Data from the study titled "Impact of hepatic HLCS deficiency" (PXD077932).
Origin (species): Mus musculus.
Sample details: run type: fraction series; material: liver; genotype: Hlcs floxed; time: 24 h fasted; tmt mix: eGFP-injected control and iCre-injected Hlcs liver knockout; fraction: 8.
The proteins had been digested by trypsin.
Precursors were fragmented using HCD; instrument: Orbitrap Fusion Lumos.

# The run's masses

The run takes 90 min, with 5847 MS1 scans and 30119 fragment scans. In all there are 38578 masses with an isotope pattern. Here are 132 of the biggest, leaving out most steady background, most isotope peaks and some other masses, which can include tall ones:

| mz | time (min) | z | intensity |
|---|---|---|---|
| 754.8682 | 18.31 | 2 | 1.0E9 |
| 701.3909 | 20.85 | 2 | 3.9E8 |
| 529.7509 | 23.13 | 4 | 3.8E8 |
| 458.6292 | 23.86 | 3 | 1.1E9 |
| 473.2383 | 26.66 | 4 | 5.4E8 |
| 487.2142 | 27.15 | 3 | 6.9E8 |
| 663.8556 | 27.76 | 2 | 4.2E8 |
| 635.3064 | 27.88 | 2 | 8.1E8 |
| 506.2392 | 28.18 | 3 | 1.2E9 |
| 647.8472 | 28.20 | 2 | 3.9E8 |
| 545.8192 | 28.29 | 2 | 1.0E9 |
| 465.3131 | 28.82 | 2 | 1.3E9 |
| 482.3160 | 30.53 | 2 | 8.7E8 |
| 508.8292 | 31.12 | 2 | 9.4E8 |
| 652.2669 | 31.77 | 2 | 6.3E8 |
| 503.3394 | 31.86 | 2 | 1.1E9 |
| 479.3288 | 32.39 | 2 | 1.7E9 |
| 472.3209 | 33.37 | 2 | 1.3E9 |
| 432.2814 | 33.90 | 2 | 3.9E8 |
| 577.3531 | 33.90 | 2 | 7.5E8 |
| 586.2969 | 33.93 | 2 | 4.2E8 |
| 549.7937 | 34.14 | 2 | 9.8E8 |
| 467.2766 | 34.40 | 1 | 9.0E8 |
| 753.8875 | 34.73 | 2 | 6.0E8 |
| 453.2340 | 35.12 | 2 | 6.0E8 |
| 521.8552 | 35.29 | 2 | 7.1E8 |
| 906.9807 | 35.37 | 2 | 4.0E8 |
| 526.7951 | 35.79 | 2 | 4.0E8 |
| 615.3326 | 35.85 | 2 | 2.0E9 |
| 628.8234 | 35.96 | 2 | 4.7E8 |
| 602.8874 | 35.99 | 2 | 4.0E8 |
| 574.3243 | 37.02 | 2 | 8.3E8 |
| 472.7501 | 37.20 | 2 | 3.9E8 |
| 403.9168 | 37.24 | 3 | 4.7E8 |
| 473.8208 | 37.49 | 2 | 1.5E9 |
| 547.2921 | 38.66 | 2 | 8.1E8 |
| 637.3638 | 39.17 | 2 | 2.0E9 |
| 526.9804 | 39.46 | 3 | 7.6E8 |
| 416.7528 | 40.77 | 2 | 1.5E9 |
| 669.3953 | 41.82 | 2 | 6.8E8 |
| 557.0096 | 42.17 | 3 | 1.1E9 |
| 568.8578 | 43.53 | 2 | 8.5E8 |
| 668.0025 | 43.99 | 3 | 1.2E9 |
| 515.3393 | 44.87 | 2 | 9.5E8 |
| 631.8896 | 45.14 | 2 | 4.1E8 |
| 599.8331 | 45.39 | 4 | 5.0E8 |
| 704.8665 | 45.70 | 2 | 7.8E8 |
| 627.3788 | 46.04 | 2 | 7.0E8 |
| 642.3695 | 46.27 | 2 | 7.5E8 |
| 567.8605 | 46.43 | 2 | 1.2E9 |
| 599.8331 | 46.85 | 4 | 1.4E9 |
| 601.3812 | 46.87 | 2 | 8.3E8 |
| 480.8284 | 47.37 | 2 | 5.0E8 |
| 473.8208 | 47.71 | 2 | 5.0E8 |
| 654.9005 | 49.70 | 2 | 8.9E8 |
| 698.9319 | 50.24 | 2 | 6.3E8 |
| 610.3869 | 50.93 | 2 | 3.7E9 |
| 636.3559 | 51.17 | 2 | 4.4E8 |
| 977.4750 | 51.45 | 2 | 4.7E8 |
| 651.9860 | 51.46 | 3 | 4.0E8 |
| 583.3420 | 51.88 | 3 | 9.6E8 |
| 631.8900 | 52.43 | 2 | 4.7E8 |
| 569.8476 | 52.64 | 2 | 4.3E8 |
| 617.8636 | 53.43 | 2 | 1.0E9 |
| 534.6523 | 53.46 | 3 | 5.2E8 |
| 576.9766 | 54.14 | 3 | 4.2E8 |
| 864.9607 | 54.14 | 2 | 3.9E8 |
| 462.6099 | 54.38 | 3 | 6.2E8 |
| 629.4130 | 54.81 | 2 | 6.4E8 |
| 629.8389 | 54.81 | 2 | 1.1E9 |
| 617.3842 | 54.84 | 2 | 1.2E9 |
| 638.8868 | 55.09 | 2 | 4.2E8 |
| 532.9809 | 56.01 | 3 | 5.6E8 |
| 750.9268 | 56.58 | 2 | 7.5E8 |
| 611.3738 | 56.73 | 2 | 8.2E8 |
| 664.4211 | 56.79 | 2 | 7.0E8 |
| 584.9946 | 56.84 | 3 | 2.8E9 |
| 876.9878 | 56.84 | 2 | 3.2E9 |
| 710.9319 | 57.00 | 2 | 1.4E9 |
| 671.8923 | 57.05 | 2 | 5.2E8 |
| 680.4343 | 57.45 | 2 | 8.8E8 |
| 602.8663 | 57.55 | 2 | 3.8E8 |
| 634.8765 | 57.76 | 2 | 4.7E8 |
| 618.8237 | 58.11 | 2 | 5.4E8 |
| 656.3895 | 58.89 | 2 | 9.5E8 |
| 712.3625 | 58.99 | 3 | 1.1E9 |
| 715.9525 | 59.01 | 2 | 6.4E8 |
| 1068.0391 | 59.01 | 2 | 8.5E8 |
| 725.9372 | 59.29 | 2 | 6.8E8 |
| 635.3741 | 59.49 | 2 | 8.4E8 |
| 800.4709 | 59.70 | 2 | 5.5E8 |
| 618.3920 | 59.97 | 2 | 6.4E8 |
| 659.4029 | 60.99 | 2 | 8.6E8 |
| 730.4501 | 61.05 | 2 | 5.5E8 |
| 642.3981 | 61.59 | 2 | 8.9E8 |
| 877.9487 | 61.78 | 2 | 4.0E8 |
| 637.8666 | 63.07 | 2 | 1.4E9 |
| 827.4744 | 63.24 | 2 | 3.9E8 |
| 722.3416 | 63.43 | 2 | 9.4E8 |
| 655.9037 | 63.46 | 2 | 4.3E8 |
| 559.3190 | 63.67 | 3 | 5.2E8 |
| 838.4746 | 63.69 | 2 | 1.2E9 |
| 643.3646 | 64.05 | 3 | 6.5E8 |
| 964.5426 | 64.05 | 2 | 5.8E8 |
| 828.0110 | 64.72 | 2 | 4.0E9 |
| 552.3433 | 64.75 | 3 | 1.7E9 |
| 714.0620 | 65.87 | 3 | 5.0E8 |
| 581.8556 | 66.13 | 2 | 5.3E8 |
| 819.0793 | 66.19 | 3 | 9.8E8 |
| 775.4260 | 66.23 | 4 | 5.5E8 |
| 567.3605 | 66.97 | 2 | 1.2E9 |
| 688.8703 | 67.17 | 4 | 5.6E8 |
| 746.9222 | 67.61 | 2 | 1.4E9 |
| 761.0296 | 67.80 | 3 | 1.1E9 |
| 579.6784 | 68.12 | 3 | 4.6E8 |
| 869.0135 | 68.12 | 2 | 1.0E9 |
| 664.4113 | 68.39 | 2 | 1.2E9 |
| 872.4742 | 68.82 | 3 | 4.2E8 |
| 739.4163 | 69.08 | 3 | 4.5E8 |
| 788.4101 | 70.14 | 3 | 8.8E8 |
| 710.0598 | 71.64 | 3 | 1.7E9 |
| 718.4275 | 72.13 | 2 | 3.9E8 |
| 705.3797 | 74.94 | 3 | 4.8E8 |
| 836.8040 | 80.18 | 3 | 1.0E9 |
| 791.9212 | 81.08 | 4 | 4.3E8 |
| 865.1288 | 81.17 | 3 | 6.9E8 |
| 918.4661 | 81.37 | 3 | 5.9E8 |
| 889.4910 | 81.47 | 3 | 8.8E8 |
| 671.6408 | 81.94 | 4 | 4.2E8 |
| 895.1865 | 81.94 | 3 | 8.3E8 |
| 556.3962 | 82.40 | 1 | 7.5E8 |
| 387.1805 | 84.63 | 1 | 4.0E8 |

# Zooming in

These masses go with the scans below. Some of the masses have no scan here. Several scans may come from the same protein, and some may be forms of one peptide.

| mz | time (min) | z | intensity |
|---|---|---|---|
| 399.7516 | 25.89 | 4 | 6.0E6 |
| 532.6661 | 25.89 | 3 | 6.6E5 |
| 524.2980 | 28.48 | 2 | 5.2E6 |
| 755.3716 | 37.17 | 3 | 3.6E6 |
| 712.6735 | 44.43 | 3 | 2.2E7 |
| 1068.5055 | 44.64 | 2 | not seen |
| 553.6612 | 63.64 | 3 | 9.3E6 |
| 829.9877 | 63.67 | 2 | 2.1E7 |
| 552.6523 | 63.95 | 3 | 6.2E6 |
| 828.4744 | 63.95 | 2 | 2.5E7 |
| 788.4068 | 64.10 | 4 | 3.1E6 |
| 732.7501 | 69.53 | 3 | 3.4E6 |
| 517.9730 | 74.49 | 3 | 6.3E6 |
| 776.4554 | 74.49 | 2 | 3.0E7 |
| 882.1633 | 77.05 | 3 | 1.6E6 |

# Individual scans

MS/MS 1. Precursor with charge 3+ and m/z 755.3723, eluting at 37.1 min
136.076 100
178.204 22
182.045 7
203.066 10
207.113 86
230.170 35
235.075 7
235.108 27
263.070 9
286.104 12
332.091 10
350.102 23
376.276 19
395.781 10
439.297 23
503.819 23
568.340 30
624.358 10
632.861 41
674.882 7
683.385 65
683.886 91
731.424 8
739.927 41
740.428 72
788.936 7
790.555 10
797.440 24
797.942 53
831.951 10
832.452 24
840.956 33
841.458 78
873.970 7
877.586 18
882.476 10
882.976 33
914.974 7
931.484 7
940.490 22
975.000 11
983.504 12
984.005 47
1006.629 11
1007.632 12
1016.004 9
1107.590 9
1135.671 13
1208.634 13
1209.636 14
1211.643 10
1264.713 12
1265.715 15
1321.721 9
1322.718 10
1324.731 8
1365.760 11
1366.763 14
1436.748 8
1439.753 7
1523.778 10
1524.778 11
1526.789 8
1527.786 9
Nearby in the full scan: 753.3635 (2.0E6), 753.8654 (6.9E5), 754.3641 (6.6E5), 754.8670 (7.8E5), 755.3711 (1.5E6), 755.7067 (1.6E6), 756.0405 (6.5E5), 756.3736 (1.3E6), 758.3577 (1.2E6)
Explained peaks: y(1) +K[+229.1629] at 376.276; y(3) +GK[+229.1629] at 790.555; y(3)++ at 395.781; y(4) +S at 877.586; y(4)++ at 439.297; y(5) +E at 1006.629; y(5)++ at 503.819; y(6) +E at 1135.671; y(6)++ at 568.340; y(7) +E at 1264.713; y(7)++ at 632.861; y(8) +T at 1365.760; y(8)++ at 683.385; y(9)++ +L at 739.927; y(10)++ +D at 797.440; y(11)++ +S at 840.956; b(2) +AY at 235.108; y(11)-H2O++ at 831.951; a(2) at 207.113; internal SD at 203.066; internal M[+15.9949]S at 235.075; internal DM[+15.9949] at 263.070; internal SDM[+15.9949]-H2O at 332.091; internal SDM[+15.9949] at 350.102; imm. Y at 136.076; intact tag at 230.170; y(8)++ isotope at 683.886; y(9)++ isotope at 740.428; y(5) isotope at 1007.632; y(7) isotope at 1265.715; y(8) isotope at 1366.763
Proposed peptide: AYSDM[+15.9949]SDLTEEESGK[+229.1629]K[+229.1629]
Confidence in the match: secure, 99%

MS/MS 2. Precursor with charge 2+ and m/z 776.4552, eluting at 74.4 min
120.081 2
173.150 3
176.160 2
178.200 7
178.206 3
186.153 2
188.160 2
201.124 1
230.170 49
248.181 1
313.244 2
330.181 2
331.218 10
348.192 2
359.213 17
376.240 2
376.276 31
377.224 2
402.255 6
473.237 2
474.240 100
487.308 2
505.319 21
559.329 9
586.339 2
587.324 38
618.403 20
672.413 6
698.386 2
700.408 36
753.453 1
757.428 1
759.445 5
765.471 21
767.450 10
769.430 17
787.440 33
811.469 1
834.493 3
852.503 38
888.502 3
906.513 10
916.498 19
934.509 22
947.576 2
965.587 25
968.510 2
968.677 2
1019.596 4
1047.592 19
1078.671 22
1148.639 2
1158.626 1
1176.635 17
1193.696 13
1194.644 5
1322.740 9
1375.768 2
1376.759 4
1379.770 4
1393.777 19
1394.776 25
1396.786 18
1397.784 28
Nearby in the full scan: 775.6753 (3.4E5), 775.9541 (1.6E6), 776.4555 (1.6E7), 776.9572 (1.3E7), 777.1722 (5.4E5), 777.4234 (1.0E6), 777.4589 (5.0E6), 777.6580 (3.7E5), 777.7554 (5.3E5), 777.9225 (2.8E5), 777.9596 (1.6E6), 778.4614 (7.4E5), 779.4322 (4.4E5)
Explained peaks: y(1) +K[+229.1629] at 376.276; y(2) +E at 505.319; y(3) +L at 618.403; y(4) +F at 765.471; y(5) +S at 852.503; y(6) +L at 965.587; y(7) +I at 1078.671; y(8) +D at 1193.696; b(1) +[+229.1629]-E at 359.213; b(2) +D at 474.240; b(3) +I at 587.324; b(4) +L at 700.408; b(5) +S at 787.440; b(6) +F at 934.509; b(7) +L at 1047.592; b(8) +E at 1176.635; y(2)-H2O at 487.308; y(5)-H2O at 834.493; y(6)-H2O at 947.576; b(5)-H2O at 769.430; b(6)-H2O at 916.498; b(8)-H2O at 1158.626; a(1) at 331.218; a(3) at 559.329; a(4) at 672.413; a(5) at 759.445; a(6) at 906.513; a(7) at 1019.596; a(8) at 1148.639; p-H2O++ at 767.450; internal LS at 201.124; internal LSF-H2O at 330.181; internal LSF at 348.192; imm. F at 120.081; intact tag at 230.170
Proposed peptide: [+229.1629]-EDILSFLEK[+229.1629]
Confidence in the match: secure, 99%

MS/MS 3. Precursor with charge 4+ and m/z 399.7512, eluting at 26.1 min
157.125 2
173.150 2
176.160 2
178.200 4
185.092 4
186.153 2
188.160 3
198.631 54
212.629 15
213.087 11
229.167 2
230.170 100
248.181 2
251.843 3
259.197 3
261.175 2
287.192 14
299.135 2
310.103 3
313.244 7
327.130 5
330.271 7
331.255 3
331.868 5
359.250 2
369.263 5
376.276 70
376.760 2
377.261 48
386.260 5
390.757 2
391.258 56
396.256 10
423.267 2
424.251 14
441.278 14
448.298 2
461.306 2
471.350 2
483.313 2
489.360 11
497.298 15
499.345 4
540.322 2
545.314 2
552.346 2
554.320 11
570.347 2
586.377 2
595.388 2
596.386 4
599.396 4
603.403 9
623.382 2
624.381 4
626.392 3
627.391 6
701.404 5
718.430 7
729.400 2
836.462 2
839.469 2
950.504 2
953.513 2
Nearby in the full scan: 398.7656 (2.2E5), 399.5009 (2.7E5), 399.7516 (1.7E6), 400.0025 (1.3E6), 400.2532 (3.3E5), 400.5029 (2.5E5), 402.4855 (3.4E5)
Explained peaks: y(1) +K[+229.1629] at 376.276; y(2) +I at 489.360; y(3) +N at 603.403; y(4) +D at 718.430; b(1) +[+229.1629]-G at 287.192; b(2) +H at 424.251; b(2)++ at 212.629; b(3)++ +K[+229.1629] at 391.258; b(3)+++ at 261.175; b(5)++ +PD at 497.298; b(5)+++ at 331.868; b(6)++ +N at 554.320; y(1)-NH3 at 359.250; y(2)-H2O at 471.350; y(3)-NH3 at 586.377; y(4)-NH3 at 701.404; b(6)-H2O++ at 545.314; a(1) at 259.197; a(2) at 396.256; internal PD-CO at 185.092; internal PD at 213.087; internal PDN at 327.130; internal K[+229.1629]PD at 570.347; intact tag at 230.170
Proposed peptide: [+229.1629]-GHK[+229.1629]PDNIK[+229.1629]
Confidence in the match: secure, 99%

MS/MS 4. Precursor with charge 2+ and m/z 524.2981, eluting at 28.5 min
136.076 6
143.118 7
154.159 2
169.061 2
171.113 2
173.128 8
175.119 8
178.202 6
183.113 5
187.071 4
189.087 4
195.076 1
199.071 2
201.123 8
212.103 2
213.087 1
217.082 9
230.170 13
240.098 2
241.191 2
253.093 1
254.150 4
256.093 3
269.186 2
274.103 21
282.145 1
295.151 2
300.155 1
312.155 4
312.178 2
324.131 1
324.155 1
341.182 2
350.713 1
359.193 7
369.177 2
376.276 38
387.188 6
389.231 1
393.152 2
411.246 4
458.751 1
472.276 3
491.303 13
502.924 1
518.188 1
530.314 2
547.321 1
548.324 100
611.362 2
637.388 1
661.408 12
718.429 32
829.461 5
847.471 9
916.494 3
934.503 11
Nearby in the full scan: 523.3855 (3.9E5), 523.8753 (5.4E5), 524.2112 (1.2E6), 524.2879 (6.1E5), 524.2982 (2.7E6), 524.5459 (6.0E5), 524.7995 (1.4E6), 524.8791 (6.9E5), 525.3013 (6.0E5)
Explained peaks: y(1) +K[+229.1629] at 376.276; y(2) +D at 491.303; y(3) +G at 548.324; y(4) +I at 661.408; y(5) +G at 718.429; y(6) +E at 847.471; y(7) +S at 934.503; b(2) +IS at 201.123; b(4) +EG at 387.188; y(3)-H2O at 530.314; y(5)-H2O++ at 350.713; y(6)-H2O at 829.461; y(7)-H2O at 916.494; y(7)-H2O++ at 458.751; b(2)-H2O at 183.113; b(3)-H2O at 312.155; b(4)-H2O at 369.177; a(2) at 173.128; a(4) at 359.193; internal GI-CO at 143.118; internal EG-H2O at 169.061; internal GI at 171.113; internal EG at 187.071; internal SE-CO at 189.087; internal SE-H2O at 199.071; internal SE at 217.082; internal SEG-H2O at 256.093; internal SEG at 274.103; internal EGI-H2O at 282.145; internal EGI at 300.155; intact tag at 230.170
Proposed peptide: ISEGIGDK[+229.1629]
Confidence in the match: secure, 99%

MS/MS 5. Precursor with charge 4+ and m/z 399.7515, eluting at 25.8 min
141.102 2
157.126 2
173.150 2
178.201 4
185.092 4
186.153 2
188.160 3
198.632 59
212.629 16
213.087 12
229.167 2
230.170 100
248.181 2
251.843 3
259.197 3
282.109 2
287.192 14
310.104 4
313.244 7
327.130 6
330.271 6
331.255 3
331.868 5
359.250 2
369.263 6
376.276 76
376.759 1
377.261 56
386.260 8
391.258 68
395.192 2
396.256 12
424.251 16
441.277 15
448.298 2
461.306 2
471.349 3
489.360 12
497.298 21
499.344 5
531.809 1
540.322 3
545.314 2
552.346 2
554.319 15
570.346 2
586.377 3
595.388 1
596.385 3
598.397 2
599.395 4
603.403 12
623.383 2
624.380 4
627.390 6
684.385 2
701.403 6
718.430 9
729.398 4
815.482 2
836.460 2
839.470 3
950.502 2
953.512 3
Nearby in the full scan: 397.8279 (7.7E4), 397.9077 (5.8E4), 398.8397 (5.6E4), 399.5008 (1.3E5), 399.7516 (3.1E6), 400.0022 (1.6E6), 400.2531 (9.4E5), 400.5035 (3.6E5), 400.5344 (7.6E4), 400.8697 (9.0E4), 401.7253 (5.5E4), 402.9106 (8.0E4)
Same precursor as scan 3 and at about the same time. The peaks in common include scan 3's b(3)++, b(5)++, b(5)+++, b(6)++, y(1), y(2), y(3) and y(4).
Explained peaks: y(1) +K[+229.1629] at 376.276; y(2) +I at 489.360; y(3) +N at 603.403; y(4) +D at 718.430; y(5) +P at 815.482; b(1) +[+229.1629]-G at 287.192; b(2) +H at 424.251; b(2)++ at 212.629; b(3)++ +K[+229.1629] at 391.258; b(5)++ +PD at 497.298; b(5)+++ at 331.868; b(6)++ +N at 554.319; y(1)-NH3 at 359.250; y(2)-H2O at 471.349; y(3)-NH3 at 586.377; y(4)-NH3 at 701.403; b(6)-H2O++ at 545.314; a(1) at 259.197; a(2) at 396.256; internal PD-CO at 185.092; internal PD at 213.087; internal PDN at 327.130; internal K[+229.1629]PD at 570.346; internal K[+229.1629]PDN at 684.385; intact tag at 230.170
Proposed peptide: [+229.1629]-GHK[+229.1629]PDNIK[+229.1629]
Confidence in the match: secure, 99%

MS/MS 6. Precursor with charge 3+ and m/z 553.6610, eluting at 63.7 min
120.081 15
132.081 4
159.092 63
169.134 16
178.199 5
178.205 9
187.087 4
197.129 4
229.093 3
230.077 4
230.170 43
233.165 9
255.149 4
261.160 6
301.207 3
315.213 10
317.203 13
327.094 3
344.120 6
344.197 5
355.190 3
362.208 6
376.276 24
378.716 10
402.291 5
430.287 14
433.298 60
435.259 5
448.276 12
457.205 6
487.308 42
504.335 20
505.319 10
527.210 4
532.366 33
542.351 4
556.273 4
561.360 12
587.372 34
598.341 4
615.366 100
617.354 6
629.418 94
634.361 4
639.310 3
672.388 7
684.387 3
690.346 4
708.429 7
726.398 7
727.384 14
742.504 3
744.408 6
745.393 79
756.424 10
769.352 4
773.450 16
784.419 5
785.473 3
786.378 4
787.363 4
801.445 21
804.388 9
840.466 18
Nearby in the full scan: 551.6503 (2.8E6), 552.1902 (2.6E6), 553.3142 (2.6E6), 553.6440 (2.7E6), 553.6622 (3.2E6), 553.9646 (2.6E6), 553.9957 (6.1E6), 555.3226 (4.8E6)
Explained peaks: y(1) +K[+229.1629] at 376.276; y(2) +G at 433.298; y(3) +V at 532.366; y(4) +P at 629.418; y(4)++ at 315.213; y(5) +L at 742.504; y(12)++ at 773.450; b(2) +IF at 261.160; b(3) +T at 362.208; b(6) +VDN at 690.346; b(7) +N at 804.388; b(3)-H2O at 344.197; b(7)-H2O at 786.378; b(7)-NH3 at 787.363; a(2) at 233.165; internal DNN at 344.120; internal DNNL at 457.205; imm. F at 120.081; intact tag at 230.170
Proposed peptide: IFTVDNNLLPVGK[+229.1629]
Confidence in the match: secure, 99%

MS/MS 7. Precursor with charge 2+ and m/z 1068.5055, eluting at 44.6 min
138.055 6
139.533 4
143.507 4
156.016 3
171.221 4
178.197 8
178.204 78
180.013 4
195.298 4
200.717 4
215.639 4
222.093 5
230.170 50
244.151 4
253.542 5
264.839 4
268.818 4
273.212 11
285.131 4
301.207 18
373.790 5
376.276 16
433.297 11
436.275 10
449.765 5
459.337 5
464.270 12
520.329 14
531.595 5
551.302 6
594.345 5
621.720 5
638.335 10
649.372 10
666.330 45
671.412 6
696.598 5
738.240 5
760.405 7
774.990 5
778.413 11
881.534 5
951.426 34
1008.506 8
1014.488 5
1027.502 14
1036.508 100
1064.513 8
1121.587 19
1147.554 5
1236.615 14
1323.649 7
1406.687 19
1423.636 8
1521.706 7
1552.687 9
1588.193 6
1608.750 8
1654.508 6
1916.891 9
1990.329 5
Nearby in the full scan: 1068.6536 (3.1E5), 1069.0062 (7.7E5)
Explained peaks: y(1) +K[+229.1629] at 376.276; y(2) +G at 433.297; y(3) +S at 520.329; y(4) +E at 649.372; y(5) +E at 778.413; y(7) +TE at 1008.506; y(8) +L at 1121.587; y(9) +D at 1236.615; y(10) +S at 1323.649; b(1) +[+229.1629]-A at 301.207; b(2) +Y at 464.270; b(3) +S at 551.302; b(4) +D at 666.330; y(5)-H2O at 760.405; y(11)-CH4SO at 1406.687; y(12)-CH4SO at 1521.706; y(13)-CH4SO at 1608.750; b(7)-CH4SO at 951.426; b(8)-CH4SO at 1064.513; b(11)-CH4SO at 1423.636; b(12)-CH4SO at 1552.687; a(1) at 273.212; a(2) at 436.275; a(4) at 638.335; p-CH4SO++ at 1036.508; intact tag at 230.170
Proposed peptide: [+229.1629]-AYSDM[+15.9949]SDLTEEESGK[+229.1629]
Confidence in the match: secure, 99%

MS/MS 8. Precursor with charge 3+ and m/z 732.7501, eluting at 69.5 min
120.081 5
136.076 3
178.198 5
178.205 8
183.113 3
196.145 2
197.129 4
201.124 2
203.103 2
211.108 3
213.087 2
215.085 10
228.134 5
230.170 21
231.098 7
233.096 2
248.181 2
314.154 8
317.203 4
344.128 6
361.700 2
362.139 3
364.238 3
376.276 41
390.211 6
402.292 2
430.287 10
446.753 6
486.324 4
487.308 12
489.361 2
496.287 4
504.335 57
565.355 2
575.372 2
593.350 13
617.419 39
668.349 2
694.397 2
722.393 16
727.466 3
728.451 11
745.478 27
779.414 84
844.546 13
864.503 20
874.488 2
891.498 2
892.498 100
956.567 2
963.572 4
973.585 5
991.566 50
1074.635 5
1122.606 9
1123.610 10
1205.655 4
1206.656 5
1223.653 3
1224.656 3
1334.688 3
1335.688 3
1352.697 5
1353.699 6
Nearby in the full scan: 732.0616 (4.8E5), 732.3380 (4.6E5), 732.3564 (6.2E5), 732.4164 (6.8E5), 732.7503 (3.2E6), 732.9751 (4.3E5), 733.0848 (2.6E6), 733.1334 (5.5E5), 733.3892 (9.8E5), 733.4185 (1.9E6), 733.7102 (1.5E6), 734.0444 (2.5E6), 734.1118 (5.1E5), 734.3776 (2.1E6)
Explained peaks: y(1) +K[+229.1629] at 376.276; y(2) +Q at 504.335; y(3) +I at 617.419; y(4) +Q at 745.478; y(5) +V at 844.546; y(6) +E at 973.585; y(7) +T at 1074.635; b(1) +[+229.1629]-S at 317.203; b(2) +L at 430.287; b(3) +Y at 593.350; b(4) +E at 722.393; b(5) +G at 779.414; b(6) +L at 892.498; b(7) +V at 991.566; b(8) +M at 1122.606; b(9) +T at 1223.653; b(10) +E at 1352.697; y(2)-H2O at 486.324; y(2)-NH3 at 487.308; y(4)-H2O at 727.466; y(4)-NH3 at 728.451; y(6)-NH3 at 956.567; b(6)-H2O at 874.488; b(10)-H2O at 1334.688; a(2) at 402.292; a(3) at 565.355; a(4) at 694.397; a(6) at 864.503; a(7) at 963.572; internal TE-CO at 203.103; internal TE-H2O at 213.087; internal MT-H2O at 215.085; internal VQ at 228.134; internal TE at 231.098; internal MT at 233.096; internal MTE-H2O at 344.128; internal MTE at 362.139; imm. Y at 136.076; intact tag at 230.170; b(8) isotope at 1123.610; b(9) isotope at 1224.656; b(10)-H2O isotope at 1335.688; b(10) isotope at 1353.699
Proposed peptide: [+229.1629]-SLYEGLVMTEVQIQK[+229.1629]
Confidence in the match: secure, 99%

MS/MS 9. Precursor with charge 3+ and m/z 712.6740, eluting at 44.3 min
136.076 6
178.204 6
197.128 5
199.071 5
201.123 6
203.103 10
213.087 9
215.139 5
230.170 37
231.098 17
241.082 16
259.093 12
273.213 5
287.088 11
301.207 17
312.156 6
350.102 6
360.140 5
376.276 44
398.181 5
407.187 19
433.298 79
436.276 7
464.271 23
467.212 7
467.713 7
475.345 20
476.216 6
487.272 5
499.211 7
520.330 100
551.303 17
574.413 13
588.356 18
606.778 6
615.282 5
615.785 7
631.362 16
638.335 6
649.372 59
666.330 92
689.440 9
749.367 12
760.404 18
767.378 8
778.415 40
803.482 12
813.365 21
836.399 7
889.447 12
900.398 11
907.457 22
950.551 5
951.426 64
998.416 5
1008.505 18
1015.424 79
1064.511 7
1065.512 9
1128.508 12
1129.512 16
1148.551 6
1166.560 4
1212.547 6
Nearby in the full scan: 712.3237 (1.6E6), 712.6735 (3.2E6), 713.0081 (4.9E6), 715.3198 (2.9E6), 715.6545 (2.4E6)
The same neutral mass as scan 7, in a different charge state and at about the same time. Recurring here: scan 7's b(3), b(4), y(1), y(2), y(3), y(4), y(5) and y(7).
Explained peaks: y(1) +K[+229.1629] at 376.276; y(2) +G at 433.298; y(3) +S at 520.330; y(4) +E at 649.372; y(5) +E at 778.415; y(6) +E at 907.457; y(7) +T at 1008.505; b(1) +[+229.1629]-A at 301.207; b(2) +Y at 464.271; b(3) +S at 551.303; b(4) +D at 666.330; b(5) +M[+15.9949] at 813.365; b(6) +S at 900.398; b(7) +D at 1015.424; b(8) +L at 1128.508; y(4)-H2O at 631.362; y(5)-H2O at 760.404; y(6)-H2O at 889.447; b(5)-CH4SO at 749.367; b(6)-CH4SO at 836.399; b(7)-CH4SO at 951.426; b(8)-CH4SO at 1064.511; a(1) at 273.213; a(2) at 436.276; a(4) at 638.335; internal LT-H2O at 197.128; internal TE-CO at 203.103; internal TE-H2O at 213.087; internal LT at 215.139; internal TE at 231.098; internal EE-H2O at 241.082; internal EE at 259.093; internal SDM[+15.9949] at 350.102; internal TEE at 360.140; imm. Y at 136.076; intact tag at 230.170; b(8)-CH4SO isotope at 1065.512; b(8) isotope at 1129.512
Proposed peptide: [+229.1629]-AYSDM[+15.9949]SDLTEEESGK[+229.1629]
Confidence in the match: secure, 99%

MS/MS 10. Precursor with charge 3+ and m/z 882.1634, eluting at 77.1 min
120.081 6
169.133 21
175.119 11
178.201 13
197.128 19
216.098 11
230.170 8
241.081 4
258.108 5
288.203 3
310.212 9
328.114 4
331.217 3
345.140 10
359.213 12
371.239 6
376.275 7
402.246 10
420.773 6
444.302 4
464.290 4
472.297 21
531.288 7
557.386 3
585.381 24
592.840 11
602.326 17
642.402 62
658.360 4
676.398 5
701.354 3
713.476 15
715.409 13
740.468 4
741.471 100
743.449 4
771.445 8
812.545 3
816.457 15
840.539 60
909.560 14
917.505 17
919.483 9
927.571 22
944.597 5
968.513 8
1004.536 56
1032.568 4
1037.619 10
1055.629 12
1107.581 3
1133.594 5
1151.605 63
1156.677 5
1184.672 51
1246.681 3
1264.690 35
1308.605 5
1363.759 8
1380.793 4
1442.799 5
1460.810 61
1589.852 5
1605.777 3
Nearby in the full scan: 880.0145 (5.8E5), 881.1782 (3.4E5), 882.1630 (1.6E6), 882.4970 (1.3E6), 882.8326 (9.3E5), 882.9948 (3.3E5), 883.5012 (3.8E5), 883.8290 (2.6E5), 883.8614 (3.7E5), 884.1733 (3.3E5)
Explained peaks: y(1) +R at 175.119; y(2) +I at 288.203; y(3) +N at 402.246; y(4) +E at 531.288; y(5) +A at 602.326; y(6) +I at 715.409; y(7) +T at 816.457; y(8) +T at 917.505; y(9) +S at 1004.536; y(10) +F at 1151.605; y(11) +L at 1264.690; y(12) +V at 1363.759; y(13) +P at 1460.810; y(14) +E at 1589.852; b(1) +[+229.1629]-E at 359.213; b(2) +I at 472.297; b(3) +I at 585.381; b(4) +G at 642.402; b(5) +V at 741.471; b(6) +V at 840.539; b(7) +S at 927.571; b(8) +Q at 1055.629; b(9) +E at 1184.672; b(11) +PV at 1380.793; y(10)-H2O at 1133.594; y(11)-H2O at 1246.681; y(13)-H2O at 1442.799; b(7)-H2O at 909.560; b(8)-H2O at 1037.619; a(1) at 331.217; a(2) at 444.302; a(3) at 557.386; a(5) at 713.476; a(6) at 812.545; a(9) at 1156.677; internal PV-CO at 169.133; internal PV at 197.128; internal SQ at 216.098; internal QE at 258.108; internal PVL at 310.212; internal SQE at 345.140; imm. F at 120.081; intact tag at 230.170
Proposed peptide: [+229.1629]-EIIGVVSQEPVLFSTTIAENIR
Confidence in the match: secure, 99%

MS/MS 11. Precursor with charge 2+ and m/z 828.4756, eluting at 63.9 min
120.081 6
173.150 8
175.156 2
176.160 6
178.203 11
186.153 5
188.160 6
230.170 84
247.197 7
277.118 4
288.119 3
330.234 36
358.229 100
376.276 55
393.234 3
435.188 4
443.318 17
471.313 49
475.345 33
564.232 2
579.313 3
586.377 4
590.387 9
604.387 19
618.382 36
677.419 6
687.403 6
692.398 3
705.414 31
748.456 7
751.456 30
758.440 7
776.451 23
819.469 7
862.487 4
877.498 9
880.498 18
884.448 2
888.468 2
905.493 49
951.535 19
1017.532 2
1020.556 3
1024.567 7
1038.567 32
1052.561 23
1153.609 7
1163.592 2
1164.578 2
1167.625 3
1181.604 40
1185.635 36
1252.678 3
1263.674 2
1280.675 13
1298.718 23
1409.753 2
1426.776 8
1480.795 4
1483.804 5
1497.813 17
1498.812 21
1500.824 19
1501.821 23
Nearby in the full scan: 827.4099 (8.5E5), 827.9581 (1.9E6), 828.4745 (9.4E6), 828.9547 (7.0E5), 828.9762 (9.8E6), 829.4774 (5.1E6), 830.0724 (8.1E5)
Explained peaks: y(1) +K[+229.1629] at 376.276; y(2) +V at 475.345; y(3) +E at 604.387; y(4) +F at 751.456; y(5) +E at 880.498; y(6) +A at 951.535; y(7) +S at 1038.567; y(8) +F at 1185.635; y(9) +I at 1298.718; b(1) +[+229.1629]-Q at 358.229; b(2) +I at 471.313; b(3) +F at 618.382; b(4) +S at 705.414; b(5) +A at 776.451; b(6) +E at 905.493; b(7) +F at 1052.561; b(8) +E at 1181.604; b(9) +V at 1280.675; y(3)-H2O at 586.377; y(5)-H2O at 862.487; y(7)-H2O at 1020.556; y(8)-H2O at 1167.625; b(4)-H2O at 687.403; b(5)-H2O at 758.440; b(6)-NH3 at 888.468; b(8)-H2O at 1163.592; b(8)-NH3 at 1164.578; a(1) at 330.234; a(2) at 443.318; a(3) at 590.387; a(4) at 677.419; a(5) at 748.456; a(6) at 877.498; a(7) at 1024.567; a(8) at 1153.609; a(9) at 1252.678; p-H2O++ at 819.469; internal EF at 277.118; internal SAE at 288.119; internal FSAE at 435.188; imm. F at 120.081; intact tag at 230.170
Proposed peptide: [+229.1629]-QIFSAEFEVK[+229.1629]
Confidence in the match: secure, 99%

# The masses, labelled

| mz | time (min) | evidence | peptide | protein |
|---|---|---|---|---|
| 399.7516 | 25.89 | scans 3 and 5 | [+229.1629]-GHK[+229.1629]PDNIK[+229.1629] | Abcb4 |
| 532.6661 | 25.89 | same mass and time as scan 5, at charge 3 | [+229.1629]-GHK[+229.1629]PDNIK[+229.1629] | Abcb4 |
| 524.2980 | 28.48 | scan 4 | ISEGIGDK[+229.1629] | Abcb4 |
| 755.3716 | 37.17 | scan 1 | AYSDM[+15.9949]SDLTEEESGK[+229.1629]K[+229.1629] | Rmdn3 |
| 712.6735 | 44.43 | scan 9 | [+229.1629]-AYSDM[+15.9949]SDLTEEESGK[+229.1629] | Rmdn3 |
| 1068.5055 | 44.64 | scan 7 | [+229.1629]-AYSDM[+15.9949]SDLTEEESGK[+229.1629] | Rmdn3 |
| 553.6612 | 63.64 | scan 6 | IFTVDNNLLPVGK[+229.1629] | C3 |
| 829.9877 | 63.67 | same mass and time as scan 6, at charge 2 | IFTVDNNLLPVGK[+229.1629] | C3 |
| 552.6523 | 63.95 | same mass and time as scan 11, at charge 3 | [+229.1629]-QIFSAEFEVK[+229.1629] | C3 |
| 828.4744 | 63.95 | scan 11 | [+229.1629]-QIFSAEFEVK[+229.1629] | C3 |
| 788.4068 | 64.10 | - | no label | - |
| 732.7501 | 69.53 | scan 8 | [+229.1629]-SLYEGLVMTEVQIQK[+229.1629] | Grpel1 |
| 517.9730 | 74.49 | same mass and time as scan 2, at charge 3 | [+229.1629]-EDILSFLEK[+229.1629] | Dbt |
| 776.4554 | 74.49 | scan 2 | [+229.1629]-EDILSFLEK[+229.1629] | Dbt |
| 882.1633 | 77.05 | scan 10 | [+229.1629]-EIIGVVSQEPVLFSTTIAENIR | Abcb4 |

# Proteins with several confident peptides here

- Scans 1, 7 and 9: 2 peptides of Regulator of microtubule dynamics protein 3 (Rmdn3, Q3UJU9). These scans cover residues 284-299 of its 470 residues.
- Scans 3, 4, 5 and 10: 3 peptides of Phosphatidylcholine translocator ABCB4 (Abcb4, P21440). These scans cover residues 181-188, 381-388 and 467-488 of its 1276 residues.
- Scans 6 and 11: 2 peptides of Complement C3 (C3, P01027). These scans cover residues 150-162 and 217-226 of its 1663 residues.